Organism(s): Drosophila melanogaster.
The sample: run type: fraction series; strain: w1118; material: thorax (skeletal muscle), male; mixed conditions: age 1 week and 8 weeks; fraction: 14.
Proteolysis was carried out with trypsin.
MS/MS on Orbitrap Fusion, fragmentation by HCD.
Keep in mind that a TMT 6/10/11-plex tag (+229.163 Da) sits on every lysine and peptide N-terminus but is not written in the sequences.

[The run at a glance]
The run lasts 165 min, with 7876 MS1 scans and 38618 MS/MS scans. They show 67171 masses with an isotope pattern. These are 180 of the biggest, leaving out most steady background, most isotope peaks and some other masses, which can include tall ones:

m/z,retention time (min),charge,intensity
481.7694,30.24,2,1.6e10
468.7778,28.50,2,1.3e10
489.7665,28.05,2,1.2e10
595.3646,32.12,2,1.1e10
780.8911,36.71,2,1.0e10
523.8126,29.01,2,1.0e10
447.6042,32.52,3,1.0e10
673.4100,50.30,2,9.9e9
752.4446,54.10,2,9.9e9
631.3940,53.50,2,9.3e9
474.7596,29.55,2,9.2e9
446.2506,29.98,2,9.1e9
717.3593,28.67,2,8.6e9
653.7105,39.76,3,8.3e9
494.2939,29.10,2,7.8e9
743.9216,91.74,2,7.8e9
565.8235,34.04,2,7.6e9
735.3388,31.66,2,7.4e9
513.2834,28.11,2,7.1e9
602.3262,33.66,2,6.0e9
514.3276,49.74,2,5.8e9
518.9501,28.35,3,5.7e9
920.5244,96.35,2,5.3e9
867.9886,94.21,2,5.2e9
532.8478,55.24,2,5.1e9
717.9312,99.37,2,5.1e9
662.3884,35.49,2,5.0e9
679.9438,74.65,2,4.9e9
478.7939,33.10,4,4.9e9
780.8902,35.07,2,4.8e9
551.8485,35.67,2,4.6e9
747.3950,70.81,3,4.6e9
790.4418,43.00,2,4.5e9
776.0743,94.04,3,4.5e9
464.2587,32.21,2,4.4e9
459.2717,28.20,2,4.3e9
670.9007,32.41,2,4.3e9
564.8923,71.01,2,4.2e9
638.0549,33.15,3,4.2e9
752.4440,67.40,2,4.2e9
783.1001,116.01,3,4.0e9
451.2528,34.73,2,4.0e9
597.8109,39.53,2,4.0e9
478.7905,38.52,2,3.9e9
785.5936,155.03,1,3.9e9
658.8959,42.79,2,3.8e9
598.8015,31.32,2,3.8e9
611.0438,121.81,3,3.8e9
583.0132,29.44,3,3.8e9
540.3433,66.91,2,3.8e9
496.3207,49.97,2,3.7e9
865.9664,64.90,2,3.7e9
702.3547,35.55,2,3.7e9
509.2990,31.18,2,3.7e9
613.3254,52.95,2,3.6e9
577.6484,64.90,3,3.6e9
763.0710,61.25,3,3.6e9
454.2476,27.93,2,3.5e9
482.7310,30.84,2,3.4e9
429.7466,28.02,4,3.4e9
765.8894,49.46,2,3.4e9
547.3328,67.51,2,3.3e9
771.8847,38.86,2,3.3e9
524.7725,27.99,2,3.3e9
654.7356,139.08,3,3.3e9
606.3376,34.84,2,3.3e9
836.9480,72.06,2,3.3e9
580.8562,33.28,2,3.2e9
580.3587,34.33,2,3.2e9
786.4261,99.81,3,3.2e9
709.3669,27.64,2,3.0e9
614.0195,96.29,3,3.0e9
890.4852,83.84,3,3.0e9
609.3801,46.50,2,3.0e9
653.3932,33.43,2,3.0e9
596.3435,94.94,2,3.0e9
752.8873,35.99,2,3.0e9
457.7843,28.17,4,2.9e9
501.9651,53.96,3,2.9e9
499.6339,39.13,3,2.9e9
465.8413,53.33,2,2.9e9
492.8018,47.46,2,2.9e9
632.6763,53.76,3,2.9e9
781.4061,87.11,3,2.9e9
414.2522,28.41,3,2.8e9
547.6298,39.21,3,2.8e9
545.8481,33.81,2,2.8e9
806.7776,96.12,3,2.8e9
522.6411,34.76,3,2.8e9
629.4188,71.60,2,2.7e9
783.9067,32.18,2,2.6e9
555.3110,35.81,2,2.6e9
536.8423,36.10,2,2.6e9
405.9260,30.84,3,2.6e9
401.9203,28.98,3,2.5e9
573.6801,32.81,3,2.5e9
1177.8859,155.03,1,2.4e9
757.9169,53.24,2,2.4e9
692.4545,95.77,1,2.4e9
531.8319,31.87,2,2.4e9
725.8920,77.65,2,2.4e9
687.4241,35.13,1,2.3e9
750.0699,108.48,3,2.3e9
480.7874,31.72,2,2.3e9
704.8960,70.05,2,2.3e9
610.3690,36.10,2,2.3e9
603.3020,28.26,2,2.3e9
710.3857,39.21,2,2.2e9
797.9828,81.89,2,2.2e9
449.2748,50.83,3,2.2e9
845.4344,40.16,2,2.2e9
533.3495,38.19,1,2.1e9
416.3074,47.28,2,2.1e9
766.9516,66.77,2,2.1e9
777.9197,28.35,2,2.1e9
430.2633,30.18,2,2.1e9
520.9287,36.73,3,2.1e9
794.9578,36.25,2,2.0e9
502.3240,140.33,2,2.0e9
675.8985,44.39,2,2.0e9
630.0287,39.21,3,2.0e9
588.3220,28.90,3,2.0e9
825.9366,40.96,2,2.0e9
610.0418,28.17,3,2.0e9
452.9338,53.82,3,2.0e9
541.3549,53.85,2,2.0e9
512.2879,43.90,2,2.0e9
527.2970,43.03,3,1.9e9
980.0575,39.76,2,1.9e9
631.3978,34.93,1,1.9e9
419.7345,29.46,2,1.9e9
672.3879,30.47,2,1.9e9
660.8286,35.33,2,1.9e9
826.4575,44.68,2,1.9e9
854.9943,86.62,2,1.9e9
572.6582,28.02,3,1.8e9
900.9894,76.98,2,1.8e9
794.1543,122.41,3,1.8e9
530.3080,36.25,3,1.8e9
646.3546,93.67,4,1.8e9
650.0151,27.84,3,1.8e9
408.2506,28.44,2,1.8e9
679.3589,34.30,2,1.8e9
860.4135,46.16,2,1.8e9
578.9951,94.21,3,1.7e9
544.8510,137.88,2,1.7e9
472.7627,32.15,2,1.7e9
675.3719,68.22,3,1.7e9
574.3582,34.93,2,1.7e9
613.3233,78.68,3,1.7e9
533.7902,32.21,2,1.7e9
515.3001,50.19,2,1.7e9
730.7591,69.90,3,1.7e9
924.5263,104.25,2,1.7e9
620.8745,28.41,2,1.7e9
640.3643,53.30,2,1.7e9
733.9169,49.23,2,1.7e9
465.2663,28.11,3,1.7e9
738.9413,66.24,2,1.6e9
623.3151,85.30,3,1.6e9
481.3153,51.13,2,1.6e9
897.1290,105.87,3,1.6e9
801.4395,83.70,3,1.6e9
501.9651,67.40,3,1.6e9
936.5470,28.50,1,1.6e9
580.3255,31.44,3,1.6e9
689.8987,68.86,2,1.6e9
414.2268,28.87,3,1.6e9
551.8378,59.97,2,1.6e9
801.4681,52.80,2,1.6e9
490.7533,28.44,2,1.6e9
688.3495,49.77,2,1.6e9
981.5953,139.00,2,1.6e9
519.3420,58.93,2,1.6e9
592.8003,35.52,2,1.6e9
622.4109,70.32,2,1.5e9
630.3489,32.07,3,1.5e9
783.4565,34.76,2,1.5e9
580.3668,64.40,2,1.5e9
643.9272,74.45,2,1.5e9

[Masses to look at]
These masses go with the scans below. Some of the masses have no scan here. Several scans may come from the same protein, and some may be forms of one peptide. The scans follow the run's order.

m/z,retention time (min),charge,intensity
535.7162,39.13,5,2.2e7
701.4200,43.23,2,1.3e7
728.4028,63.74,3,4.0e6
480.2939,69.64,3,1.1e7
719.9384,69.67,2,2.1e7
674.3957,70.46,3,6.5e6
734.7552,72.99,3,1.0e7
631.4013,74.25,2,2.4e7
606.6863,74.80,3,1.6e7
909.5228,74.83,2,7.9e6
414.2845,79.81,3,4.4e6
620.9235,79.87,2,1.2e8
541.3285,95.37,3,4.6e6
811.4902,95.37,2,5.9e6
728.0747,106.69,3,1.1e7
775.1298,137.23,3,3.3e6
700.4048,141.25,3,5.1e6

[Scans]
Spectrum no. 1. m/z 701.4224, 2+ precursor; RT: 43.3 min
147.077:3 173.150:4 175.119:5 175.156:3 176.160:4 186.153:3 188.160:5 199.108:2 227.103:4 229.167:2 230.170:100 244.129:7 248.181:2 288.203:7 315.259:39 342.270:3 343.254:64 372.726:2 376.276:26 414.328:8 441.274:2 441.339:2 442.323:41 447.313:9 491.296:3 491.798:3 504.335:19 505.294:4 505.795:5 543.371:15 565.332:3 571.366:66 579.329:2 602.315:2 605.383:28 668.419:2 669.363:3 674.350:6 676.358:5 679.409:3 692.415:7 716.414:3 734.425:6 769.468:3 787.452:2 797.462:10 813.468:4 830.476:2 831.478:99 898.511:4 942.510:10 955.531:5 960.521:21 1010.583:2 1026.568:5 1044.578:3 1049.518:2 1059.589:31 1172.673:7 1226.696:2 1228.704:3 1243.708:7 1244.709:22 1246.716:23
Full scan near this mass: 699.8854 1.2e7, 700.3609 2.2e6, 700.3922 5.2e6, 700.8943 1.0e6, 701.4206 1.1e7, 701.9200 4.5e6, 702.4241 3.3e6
Fragment ions: 376.276: y1 | 447.313: y2 | 504.335: y3 | 605.383: y4 | 734.425: y5 | 831.478: y6 | 960.521: y7 | 1059.589: y8 | 343.254: b1 | 442.323: b2 | 571.366: b3 | 668.419: b4 | 797.462: b5 | 898.511: b6 | 955.531: b7 | 1026.568: b8 | 716.414: y5-H2O | 813.468: y6-H2O | 942.510: y7-H2O | 315.259: a1 | 414.328: a2 | 543.371: a3 | 769.468: a5 | 692.415: precursor-H2O^2 | 199.108: EP-CO internal | 227.103: EP internal | 230.170: tag ion
Leading candidate: IVEPETGAK (0.99)
Protein: Lon protease homolog, mitochondrial (Lon, Q7KUT2)

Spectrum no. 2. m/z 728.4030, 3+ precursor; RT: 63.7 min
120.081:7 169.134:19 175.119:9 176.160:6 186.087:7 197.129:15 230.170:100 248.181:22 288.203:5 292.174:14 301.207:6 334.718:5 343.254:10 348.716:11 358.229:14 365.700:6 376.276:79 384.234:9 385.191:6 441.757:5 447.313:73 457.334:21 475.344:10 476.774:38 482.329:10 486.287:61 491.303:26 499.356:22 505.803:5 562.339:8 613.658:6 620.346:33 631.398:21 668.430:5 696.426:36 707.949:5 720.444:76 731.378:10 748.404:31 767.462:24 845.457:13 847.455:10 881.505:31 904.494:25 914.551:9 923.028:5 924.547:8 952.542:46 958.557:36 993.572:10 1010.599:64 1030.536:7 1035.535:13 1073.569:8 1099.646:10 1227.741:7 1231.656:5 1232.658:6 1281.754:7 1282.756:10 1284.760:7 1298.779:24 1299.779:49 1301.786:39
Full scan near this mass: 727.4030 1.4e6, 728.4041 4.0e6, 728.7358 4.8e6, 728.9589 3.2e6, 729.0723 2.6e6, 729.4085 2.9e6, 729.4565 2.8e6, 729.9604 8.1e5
Fragment ions: 376.276: y1 | 491.303: y2 | 620.346: y3 | 748.404: y4 | 904.494: y6 | 1035.535: y7 | 1231.656: y9 | 358.229: b1 | 486.287: b2 | 696.426: b4 | 767.462: b5 | 881.505: b6 | 952.542: b7 | 731.378: y4-NH3 | 365.700: y4-H2O^2 | 668.430: a4 | 924.547: a7 | 385.191: PVMG internal | 230.170: tag ion | 1232.658: y9+i
Leading candidate: QQPLANAPVMGVQEDK (0.99)
Protein: LD22662p (SNF4Agamma, Q9VDD2)

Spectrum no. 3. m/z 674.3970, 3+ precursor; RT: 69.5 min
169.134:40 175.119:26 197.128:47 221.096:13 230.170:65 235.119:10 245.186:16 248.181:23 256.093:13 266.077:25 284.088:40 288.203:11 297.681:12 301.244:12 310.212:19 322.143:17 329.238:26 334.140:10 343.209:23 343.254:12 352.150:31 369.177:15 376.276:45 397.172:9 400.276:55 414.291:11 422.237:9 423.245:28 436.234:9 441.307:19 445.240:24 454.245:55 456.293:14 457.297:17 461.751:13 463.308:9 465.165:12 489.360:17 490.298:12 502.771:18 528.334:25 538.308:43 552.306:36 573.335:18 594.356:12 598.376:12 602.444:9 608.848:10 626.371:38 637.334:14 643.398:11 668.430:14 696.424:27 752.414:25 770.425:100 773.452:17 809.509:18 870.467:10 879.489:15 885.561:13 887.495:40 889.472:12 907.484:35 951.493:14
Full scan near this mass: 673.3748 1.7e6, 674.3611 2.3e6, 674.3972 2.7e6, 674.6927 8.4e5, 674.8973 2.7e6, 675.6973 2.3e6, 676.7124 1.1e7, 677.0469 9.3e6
Fragment ions: 376.276: y1 | 489.360: y2 | 245.186: y2^2 | 602.444: y3 | 885.561: y6 | 400.276: b2 | 457.297: b3 | 594.356: b4 | 297.681: b4^2 | 461.751: b7^2 | 637.334: b11-NH3^2 | 230.170: tag ion
Leading candidate: AVGHVNDTLGPELIK (0.98)
Protein: Enolase (Eno, P15007)

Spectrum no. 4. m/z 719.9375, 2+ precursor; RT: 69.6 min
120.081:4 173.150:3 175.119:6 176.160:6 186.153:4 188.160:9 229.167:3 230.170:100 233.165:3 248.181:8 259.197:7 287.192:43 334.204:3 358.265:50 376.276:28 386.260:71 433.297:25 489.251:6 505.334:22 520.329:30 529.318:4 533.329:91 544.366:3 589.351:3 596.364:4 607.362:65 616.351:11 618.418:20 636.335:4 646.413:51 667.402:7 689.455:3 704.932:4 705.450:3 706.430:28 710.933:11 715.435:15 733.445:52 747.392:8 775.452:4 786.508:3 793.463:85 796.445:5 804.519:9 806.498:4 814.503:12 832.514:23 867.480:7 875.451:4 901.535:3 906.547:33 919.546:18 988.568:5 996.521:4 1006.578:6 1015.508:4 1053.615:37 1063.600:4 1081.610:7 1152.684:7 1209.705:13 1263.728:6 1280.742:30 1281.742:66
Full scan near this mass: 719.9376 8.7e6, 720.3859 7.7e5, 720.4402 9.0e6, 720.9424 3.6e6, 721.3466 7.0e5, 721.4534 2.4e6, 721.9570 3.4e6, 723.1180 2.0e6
Fragment ions: 376.276: y1 | 433.297: y2 | 520.329: y3 | 607.362: y4 | 706.430: y5 | 793.463: y6 | 906.547: y7 | 1053.615: y8 | 1152.684: y9 | 287.192: b1 | 386.260: b2 | 533.329: b3 | 646.413: b4 | 733.445: b5 | 832.514: b6 | 919.546: b7 | 1006.578: b8 | 1063.600: b9 | 589.351: y4-H2O | 775.452: y6-H2O | 715.435: b5-H2O | 814.503: b6-H2O | 901.535: b7-H2O | 988.568: b8-H2O | 259.197: a1 | 358.265: a2 | 505.334: a3 | 618.418: a4 | 705.450: a5 | 804.519: a6 | 710.933: precursor-H2O^2 | 120.081: imm(F) | 230.170: tag ion
Leading candidate: GVFISVSSGK (0.99)
Protein: Lectin type C (lectin-28C, Q9VLW1)

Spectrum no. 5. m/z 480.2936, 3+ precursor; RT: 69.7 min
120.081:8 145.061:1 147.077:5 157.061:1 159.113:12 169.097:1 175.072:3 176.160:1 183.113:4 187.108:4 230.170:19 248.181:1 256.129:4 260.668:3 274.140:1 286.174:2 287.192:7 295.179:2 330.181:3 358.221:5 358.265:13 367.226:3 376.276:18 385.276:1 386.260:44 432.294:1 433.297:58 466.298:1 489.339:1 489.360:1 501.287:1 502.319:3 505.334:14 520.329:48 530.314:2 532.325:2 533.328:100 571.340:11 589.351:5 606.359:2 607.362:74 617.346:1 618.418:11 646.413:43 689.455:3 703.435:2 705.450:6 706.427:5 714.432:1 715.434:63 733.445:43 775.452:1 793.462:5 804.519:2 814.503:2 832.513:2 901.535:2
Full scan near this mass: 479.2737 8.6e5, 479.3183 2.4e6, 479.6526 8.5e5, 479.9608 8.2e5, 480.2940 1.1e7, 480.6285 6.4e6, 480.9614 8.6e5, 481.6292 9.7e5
The same neutral mass as scan 4, at another charge and at about the same time. Shared peaks include that scan's b5, b6, y1, y2, y3, y4, y5 and y6.
Fragment ions: 376.276: y1 | 433.297: y2 | 520.329: y3 | 260.668: y3^2 | 607.362: y4 | 706.427: y5 | 793.462: y6 | 287.192: b1 | 386.260: b2 | 533.328: b3 | 646.413: b4 | 733.445: b5 | 832.513: b6 | 502.319: y3-H2O | 589.351: y4-H2O | 295.179: y4-H2O^2 | 775.452: y6-H2O | 715.434: b5-H2O | 814.503: b6-H2O | 901.535: b7-H2O | 358.265: a2 | 505.334: a3 | 618.418: a4 | 705.450: a5 | 804.519: a6 | 145.061: SG internal | 147.077: SS-CO internal | 157.061: SS-H2O internal | 159.113: SV-CO internal | 169.097: SV-H2O internal | 175.072: SS internal | 187.108: SV internal | 256.129: SVS-H2O internal | 274.140: SVS internal | 120.081: imm(F) | 230.170: tag ion
Leading candidate: GVFISVSSGK (0.99)
Protein: Lectin type C (lectin-28C, Q9VLW1)

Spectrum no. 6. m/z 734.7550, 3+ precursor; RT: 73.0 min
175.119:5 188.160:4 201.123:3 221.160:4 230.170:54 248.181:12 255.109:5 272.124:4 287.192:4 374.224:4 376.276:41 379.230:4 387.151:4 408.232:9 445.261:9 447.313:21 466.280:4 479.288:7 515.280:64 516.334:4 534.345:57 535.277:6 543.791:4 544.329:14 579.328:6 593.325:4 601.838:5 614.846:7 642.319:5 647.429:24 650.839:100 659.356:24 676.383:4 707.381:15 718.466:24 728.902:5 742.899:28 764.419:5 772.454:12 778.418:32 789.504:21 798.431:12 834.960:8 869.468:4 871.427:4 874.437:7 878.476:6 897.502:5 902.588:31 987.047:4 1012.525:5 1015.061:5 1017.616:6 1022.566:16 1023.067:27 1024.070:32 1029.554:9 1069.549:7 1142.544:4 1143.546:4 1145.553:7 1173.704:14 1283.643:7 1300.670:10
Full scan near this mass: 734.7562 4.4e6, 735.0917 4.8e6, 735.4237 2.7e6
Fragment ions: 376.276: y1 | 447.313: y2 | 534.345: y3 | 647.429: y4 | 718.466: y5 | 789.504: y6 | 902.588: y7 | 1017.616: y8 | 1173.704: y10 | 772.454: y13^2 | 287.192: b1 | 374.224: b2 | 445.261: b3 | 544.329: b4 | 659.356: b5 | 408.232: b6^2 | 1029.554: b8 | 515.280: b8^2 | 543.791: b9^2 | 593.325: b10^2 | 1300.670: b11 | 650.839: b11^2 | 707.381: b12^2 | 742.899: b13^2 | 778.418: b14^2 | 834.960: b15^2 | 878.476: b16^2 | 516.334: y3-H2O | 798.431: b6-NH3 | 897.502: b7-NH3 | 1012.525: b8-NH3 | 1069.549: b9-NH3 | 535.277: b9-NH3^2 | 1283.643: b11-NH3 | 642.319: b11-NH3^2 | 869.468: b16-H2O^2 | 201.123: IS internal | 272.124: VDG internal | 387.151: DGVD internal | 230.170: tag ion
Leading candidate: GSAVDRVDGVDIAAISAK (0.99)
Protein: LD40224p (Grx3, Q9VJZ6)

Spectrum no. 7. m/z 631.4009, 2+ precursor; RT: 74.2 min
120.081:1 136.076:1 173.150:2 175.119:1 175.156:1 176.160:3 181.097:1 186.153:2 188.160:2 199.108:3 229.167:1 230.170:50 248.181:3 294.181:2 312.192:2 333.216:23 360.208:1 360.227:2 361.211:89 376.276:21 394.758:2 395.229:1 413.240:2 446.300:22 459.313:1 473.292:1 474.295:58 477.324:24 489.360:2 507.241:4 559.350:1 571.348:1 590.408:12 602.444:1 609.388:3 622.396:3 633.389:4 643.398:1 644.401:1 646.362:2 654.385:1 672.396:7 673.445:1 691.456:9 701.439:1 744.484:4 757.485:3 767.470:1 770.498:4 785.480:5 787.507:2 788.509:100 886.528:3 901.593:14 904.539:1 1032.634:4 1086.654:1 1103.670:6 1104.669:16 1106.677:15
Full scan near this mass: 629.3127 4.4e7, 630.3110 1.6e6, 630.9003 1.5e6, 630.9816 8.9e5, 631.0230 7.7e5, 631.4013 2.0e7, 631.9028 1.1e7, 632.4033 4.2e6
Fragment ions: 376.276: y1 | 477.324: y2 | 590.408: y3 | 691.456: y4 | 788.509: y5 | 394.758: y5^2 | 901.593: y6 | 361.211: b1 | 474.295: b2 | 571.348: b3 | 672.396: b4 | 785.480: b5 | 886.528: b6 | 459.313: y2-H2O | 673.445: y4-H2O | 770.498: y5-H2O | 654.385: b4-H2O | 767.470: b5-H2O | 333.216: a1 | 446.300: a2 | 644.401: a4 | 757.485: a5 | 622.396: precursor-H2O^2 | 181.097: PT-H2O internal | 199.108: PT internal | 294.181: IPT-H2O internal | 312.192: IPT internal | 413.240: PTIT internal | 230.170: tag ion
Leading candidate: MIPTITK (0.99)
Protein: GCS light chain (Gclm, Q9VCW6)

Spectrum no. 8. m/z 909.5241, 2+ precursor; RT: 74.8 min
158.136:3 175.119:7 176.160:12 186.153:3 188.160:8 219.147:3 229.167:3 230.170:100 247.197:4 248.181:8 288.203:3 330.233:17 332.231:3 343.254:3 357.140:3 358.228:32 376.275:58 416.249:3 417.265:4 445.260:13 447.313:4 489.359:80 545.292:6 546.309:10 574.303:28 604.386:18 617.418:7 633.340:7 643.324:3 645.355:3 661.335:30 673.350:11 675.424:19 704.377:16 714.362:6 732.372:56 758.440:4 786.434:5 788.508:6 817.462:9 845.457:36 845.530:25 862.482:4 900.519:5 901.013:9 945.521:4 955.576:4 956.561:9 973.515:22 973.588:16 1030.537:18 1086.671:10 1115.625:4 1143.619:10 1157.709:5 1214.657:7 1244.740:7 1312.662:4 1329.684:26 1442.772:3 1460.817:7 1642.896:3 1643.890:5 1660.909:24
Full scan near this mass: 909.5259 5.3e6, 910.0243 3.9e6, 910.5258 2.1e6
Fragment ions: 376.275: y1 | 489.359: y2 | 604.386: y3 | 675.424: y4 | 788.508: y5 | 845.530: y6 | 973.588: y7 | 1086.671: y8 | 1157.709: y9 | 1244.740: y10 | 1460.817: y12 | 358.228: b1 | 445.260: b2 | 574.303: b3 | 661.335: b4 | 732.372: b5 | 845.457: b6 | 973.515: b7 | 1030.537: b8 | 1143.619: b9 | 1214.657: b10 | 1329.684: b11 | 1442.772: b12 | 955.576: y7-H2O | 956.561: y7-NH3 | 643.324: b4-H2O | 714.362: b5-H2O | 1312.662: b11-NH3 | 330.233: a1 | 417.265: a2 | 546.309: a3 | 633.340: a4 | 704.377: a5 | 817.462: a6 | 945.521: a7 | 1115.625: a9 | 900.519: precursor-H2O^2 | 901.013: precursor-NH3^2 | 230.170: tag ion
Leading candidate: QSESAIQGLADIK (0.99)
Protein: Ejaculatory bulb-specific protein 1 (Ebp, Q9U6L5)

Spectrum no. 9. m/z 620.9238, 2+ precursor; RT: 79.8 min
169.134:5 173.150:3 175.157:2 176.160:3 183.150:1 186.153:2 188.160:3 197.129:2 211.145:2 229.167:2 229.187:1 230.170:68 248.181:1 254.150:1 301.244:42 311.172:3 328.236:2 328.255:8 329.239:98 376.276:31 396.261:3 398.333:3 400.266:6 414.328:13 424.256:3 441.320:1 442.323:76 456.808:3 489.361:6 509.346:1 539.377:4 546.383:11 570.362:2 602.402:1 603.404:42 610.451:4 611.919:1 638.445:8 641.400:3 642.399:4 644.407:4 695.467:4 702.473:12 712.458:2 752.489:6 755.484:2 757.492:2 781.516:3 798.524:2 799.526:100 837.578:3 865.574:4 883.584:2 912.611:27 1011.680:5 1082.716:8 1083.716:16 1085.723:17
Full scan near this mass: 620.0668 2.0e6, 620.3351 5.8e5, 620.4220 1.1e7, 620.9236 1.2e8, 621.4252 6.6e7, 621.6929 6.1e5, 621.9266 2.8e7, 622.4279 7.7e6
Fragment ions: 376.276: y1 | 489.361: y2 | 546.383: y3 | 603.404: y4 | 702.473: y5 | 799.526: y6 | 400.266: y6^2 | 912.611: y7 | 456.808: y7^2 | 329.239: b1 | 442.323: b2 | 539.377: b3 | 638.445: b4 | 695.467: b5 | 752.489: b6 | 865.574: b7 | 301.244: a1 | 414.328: a2 | 610.451: a4 | 837.578: a7 | 611.919: precursor-H2O^2 | 169.134: PV-CO internal | 183.150: LP-CO internal | 197.129: PV internal | 211.145: LP internal | 254.150: PVG internal | 311.172: PVGG internal | 424.256: PVGGI internal | 230.170: tag ion
Leading candidate: VLPVGGIK (0.99)
Protein: Lon protease homolog, mitochondrial (Lon, Q7KUT2)

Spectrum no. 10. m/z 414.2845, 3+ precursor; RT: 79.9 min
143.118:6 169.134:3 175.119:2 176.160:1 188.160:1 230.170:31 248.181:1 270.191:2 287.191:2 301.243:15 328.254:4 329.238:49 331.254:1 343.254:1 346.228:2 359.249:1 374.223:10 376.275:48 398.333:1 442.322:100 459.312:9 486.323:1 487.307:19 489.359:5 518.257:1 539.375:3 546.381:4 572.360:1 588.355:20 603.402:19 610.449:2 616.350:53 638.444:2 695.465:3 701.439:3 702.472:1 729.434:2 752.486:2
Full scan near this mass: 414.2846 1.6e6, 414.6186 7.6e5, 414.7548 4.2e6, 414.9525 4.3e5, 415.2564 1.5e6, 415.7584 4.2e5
The same neutral mass as scan 9, at another charge and at about the same time. The peaks in common include scan 9's b4, b5, b6, y1, y2, y3, y4 and y5.
Fragment ions: 376.275: y1 | 489.359: y2 | 546.381: y3 | 603.402: y4 | 702.472: y5 | 329.238: b1 | 442.322: b2 | 539.375: b3 | 638.444: b4 | 695.465: b5 | 752.486: b6 | 359.249: y1-NH3 | 301.243: a1 | 610.449: a4 | 230.170: tag ion
Leading candidate: VLPVGGIK (0.99)
Protein: Lon protease homolog, mitochondrial (Lon, Q7KUT2)

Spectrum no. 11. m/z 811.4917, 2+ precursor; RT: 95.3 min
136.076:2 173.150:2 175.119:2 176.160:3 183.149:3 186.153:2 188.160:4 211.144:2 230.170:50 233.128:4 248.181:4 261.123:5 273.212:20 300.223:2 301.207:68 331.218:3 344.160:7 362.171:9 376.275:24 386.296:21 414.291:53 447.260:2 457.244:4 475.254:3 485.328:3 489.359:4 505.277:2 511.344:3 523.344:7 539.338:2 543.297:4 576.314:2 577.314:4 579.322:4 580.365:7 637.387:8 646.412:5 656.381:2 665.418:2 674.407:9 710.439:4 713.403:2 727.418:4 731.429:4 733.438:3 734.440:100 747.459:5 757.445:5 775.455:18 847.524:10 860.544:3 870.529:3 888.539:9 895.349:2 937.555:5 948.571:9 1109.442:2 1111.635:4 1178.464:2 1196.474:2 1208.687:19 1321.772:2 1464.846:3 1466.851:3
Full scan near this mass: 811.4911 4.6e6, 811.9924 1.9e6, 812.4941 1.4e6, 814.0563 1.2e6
Fragment ions: 376.275: y1 | 523.344: y2 | 580.365: y3 | 637.387: y4 | 734.440: y5 | 847.524: y6 | 948.571: y7 | 1111.635: y8 | 1208.687: y9 | 1321.772: y10 | 301.207: b1 | 414.291: b2 | 511.344: b3 | 674.407: b4 | 775.455: b5 | 888.539: b6 | 757.445: b5-H2O | 870.529: b6-H2O | 273.212: a1 | 386.296: a2 | 646.412: a4 | 747.459: a5 | 860.544: a6 | 183.149: LP-CO internal | 211.144: LP internal | 233.128: PY-CO internal | 261.123: PY internal | 344.160: PYT-H2O internal | 362.171: PYT internal | 475.254: LPYT internal | 136.076: imm(Y) | 230.170: tag ion
Leading candidate: ALPYTLPGGFK (0.99)
Protein: Glycylpeptide N-tetradecanoyltransferase (Nmt, O61613)

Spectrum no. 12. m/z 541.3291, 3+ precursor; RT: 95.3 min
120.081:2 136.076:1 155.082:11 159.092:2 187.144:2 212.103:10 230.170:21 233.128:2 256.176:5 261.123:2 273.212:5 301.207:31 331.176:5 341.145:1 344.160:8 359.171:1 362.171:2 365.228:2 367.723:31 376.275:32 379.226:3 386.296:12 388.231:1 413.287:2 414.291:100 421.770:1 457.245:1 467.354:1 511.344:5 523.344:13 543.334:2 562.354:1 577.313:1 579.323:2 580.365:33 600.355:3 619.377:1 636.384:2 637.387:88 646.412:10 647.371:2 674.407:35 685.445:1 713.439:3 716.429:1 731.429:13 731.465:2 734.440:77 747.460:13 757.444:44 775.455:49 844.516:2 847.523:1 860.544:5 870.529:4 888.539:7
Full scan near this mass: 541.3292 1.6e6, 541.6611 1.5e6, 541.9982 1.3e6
The same neutral mass as scan 11, in a different charge state and at about the same time. Recurring here: scan 11's b5, b6, y1, y2, y3, y4, y5 and y6.
Fragment ions: 376.275: y1 | 523.344: y2 | 580.365: y3 | 637.387: y4 | 734.440: y5 | 367.723: y5^2 | 847.523: y6 | 301.207: b1 | 414.291: b2 | 511.344: b3 | 674.407: b4 | 775.455: b5 | 888.539: b6 | 562.354: y3-H2O | 619.377: y4-H2O | 757.444: b5-H2O | 870.529: b6-H2O | 273.212: a1 | 386.296: a2 | 646.412: a4 | 747.460: a5 | 860.544: a6 | 155.082: PG internal | 212.103: PGG internal | 233.128: PY-CO internal | 261.123: PY internal | 344.160: PYT-H2O internal | 359.171: PGGF internal | 362.171: PYT internal | 120.081: imm(F) | 136.076: imm(Y) | 230.170: tag ion
Leading candidate: ALPYTLPGGFK (0.99)
Protein: Glycylpeptide N-tetradecanoyltransferase (Nmt, O61613)

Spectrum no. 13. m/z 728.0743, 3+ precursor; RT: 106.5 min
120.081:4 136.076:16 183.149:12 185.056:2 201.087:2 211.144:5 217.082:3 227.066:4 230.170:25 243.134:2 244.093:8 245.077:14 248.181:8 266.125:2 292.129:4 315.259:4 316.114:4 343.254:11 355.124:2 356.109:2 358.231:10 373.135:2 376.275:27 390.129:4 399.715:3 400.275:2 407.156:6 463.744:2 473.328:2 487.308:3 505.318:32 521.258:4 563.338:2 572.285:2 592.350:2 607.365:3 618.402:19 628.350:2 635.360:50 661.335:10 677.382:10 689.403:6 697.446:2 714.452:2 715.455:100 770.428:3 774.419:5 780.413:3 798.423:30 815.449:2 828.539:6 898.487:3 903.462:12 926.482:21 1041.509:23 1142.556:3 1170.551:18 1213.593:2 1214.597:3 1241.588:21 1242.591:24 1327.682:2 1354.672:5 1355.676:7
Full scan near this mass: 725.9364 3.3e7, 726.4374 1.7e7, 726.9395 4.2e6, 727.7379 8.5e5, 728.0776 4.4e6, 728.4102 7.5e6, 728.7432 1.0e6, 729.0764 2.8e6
Fragment ions: 376.275: y1 | 505.318: y2 | 618.402: y3 | 715.455: y4 | 358.231: y4^2 | 828.539: y5 | 343.254: b1 | 635.360: b3 | 798.423: b4 | 926.482: b5 | 1041.509: b6 | 1170.551: b7 | 1241.588: b8 | 1354.672: b9 | 487.308: y2-H2O | 697.446: y4-H2O | 780.413: b4-H2O | 315.259: a1 | 607.365: a3 | 770.428: a4 | 898.487: a5 | 1142.556: a7 | 1213.593: a8 | 183.149: IP-CO internal | 201.087: EA internal | 211.144: IP internal | 217.082: DE-CO internal | 227.066: DE-H2O internal | 243.134: LE internal | 244.093: QD internal | 245.077: DE internal | 292.129: YQ internal | 316.114: DEA internal | 355.124: QDE-H2O internal | 373.135: QDE internal | 407.156: YQD internal | 136.076: imm(Y) | 230.170: tag ion | 1214.597: a8+i | 1242.591: b8+i | 1355.676: b9+i
Leading candidate: IYEYQDEALIPLEK (0.99)
Protein: Supervillin, isoform AE (Svil, X2JAM4)

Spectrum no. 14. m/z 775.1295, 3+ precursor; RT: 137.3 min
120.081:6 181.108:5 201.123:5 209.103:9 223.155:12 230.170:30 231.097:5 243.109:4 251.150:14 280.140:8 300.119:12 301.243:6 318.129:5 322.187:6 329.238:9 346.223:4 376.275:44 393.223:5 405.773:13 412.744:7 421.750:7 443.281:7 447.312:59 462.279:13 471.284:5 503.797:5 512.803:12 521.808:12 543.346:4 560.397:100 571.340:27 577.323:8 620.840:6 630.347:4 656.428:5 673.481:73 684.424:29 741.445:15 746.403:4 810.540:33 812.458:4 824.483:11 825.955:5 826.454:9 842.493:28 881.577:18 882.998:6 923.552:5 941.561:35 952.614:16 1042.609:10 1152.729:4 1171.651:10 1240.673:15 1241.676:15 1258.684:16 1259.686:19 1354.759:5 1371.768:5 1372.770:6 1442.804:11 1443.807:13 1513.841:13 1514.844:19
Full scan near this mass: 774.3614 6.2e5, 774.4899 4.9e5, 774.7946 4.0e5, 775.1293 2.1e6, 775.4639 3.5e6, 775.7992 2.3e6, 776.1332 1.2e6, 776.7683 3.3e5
Fragment ions: 376.275: y1 | 447.312: y2 | 560.397: y3 | 673.481: y4 | 810.540: y5 | 405.773: y5^2 | 881.577: y6 | 952.614: y7 | 1152.729: y9 | 329.238: b1 | 443.281: b2 | 571.340: b3 | 684.424: b4 | 741.445: b5 | 842.493: b6 | 941.561: b7 | 1042.609: b8 | 1171.651: b9 | 1258.684: b10 | 1371.768: b11 | 1442.804: b12 | 1513.841: b13 | 825.955: b14^2 | 824.483: b6-H2O | 923.552: b7-H2O | 1240.673: b10-H2O | 301.243: a1 | 543.346: a3 | 656.428: a4 | 181.108: AH-CO internal | 201.123: TV internal | 209.103: AH internal | 223.155: HL-CO internal | 231.097: TE internal | 243.109: NQ internal | 251.150: HL internal | 280.140: AAH internal | 300.119: TES-H2O internal | 318.129: TES internal | 322.187: AHL internal | 393.223: IAAH internal | 230.170: tag ion | 1241.676: b10-H2O+i | 1259.686: b10+i | 1372.770: b11+i | 1443.807: b12+i | 1514.844: b13+i
Leading candidate: VNQIGTVTESIAAHLLAK (0.99)
Protein: Enolase (Eno, P15007)

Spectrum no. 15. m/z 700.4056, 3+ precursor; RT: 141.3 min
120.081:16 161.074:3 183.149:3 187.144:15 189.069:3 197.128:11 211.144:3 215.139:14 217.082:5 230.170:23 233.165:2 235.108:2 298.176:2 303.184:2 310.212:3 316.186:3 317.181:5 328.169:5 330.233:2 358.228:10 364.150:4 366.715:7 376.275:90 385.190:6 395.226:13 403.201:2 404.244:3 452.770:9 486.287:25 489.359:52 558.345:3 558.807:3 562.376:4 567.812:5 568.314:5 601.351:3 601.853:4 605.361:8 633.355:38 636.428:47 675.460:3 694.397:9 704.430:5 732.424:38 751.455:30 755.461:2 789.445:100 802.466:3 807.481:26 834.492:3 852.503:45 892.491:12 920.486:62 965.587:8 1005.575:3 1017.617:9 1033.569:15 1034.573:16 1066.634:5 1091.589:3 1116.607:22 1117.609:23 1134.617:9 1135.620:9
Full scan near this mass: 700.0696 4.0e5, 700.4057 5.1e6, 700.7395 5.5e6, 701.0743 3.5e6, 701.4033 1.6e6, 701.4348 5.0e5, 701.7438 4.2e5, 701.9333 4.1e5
Fragment ions: 376.275: y1 | 489.359: y2 | 636.428: y3 | 751.455: y4 | 852.503: y5 | 965.587: y6 | 1066.634: y7 | 358.228: b1 | 486.287: b2 | 633.355: b3 | 732.424: b4 | 789.445: b5 | 920.486: b6 | 1033.569: b7 | 1134.617: b8 | 834.492: y5-H2O | 1116.607: b8-H2O | 330.233: a1 | 605.361: a3 | 704.430: a4 | 892.491: a6 | 1005.575: a7 | 694.397: precursor-H2O^3 | 161.074: GM-CO internal | 187.144: LT-CO internal | 189.069: GM internal | 197.128: LT-H2O internal | 215.139: LT internal | 217.082: TD internal | 298.176: TIT-H2O internal | 316.186: TIT internal | 364.150: TDF internal | 403.201: GMLT internal | 120.081: imm(F) | 230.170: tag ion | 1034.573: b7+i | 1117.609: b8-H2O+i | 1135.620: b8+i
Leading candidate: QQFVGMLTITDFIK (0.99)
Protein: LD22662p (SNF4Agamma, Q9VDD2)

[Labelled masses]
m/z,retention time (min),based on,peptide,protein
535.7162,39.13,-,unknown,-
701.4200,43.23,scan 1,IVEPETGAK,Lon
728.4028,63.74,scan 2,QQPLANAPVMGVQEDK,SNF4Agamma
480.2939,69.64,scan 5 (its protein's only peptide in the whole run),GVFISVSSGK,lectin-28C (rests on one peptide)
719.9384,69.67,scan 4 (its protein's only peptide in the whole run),GVFISVSSGK,lectin-28C (rests on one peptide)
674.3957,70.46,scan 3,AVGHVNDTLGPELIK,Eno
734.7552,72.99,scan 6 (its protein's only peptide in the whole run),GSAVDRVDGVDIAAISAK,Grx3 (rests on one peptide)
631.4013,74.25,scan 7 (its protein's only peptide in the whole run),MIPTITK,Gclm (rests on one peptide)
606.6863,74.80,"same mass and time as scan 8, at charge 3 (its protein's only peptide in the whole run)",QSESAIQGLADIK,Ebp (rests on one peptide)
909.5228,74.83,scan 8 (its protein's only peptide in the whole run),QSESAIQGLADIK,Ebp (rests on one peptide)
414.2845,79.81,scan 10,VLPVGGIK,Lon
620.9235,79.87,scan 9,VLPVGGIK,Lon
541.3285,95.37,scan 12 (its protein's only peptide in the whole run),ALPYTLPGGFK,Nmt (rests on one peptide)
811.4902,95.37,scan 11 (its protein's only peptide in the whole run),ALPYTLPGGFK,Nmt (rests on one peptide)
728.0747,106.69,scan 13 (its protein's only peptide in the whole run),IYEYQDEALIPLEK,Svil (rests on one peptide)
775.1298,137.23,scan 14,VNQIGTVTESIAAHLLAK,Eno
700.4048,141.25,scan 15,QQFVGMLTITDFIK,SNF4Agamma

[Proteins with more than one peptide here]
- Scans 1, 9 and 10: 2 peptides of Lon protease homolog, mitochondrial (Lon, Q7KUT2). These scans cover residues 290-298 and 932-939 of its 1024 residues.
- Scans 2 and 15: 2 peptides of LD22662p (SNF4Agamma, Q9VDD2). These scans cover residues 14-29 and 975-988 of its 1400 residues.
- Scans 3 and 14: 2 peptides of Enolase (Eno, P15007). These scans cover residues 132-146 and 412-429 of its 500 residues.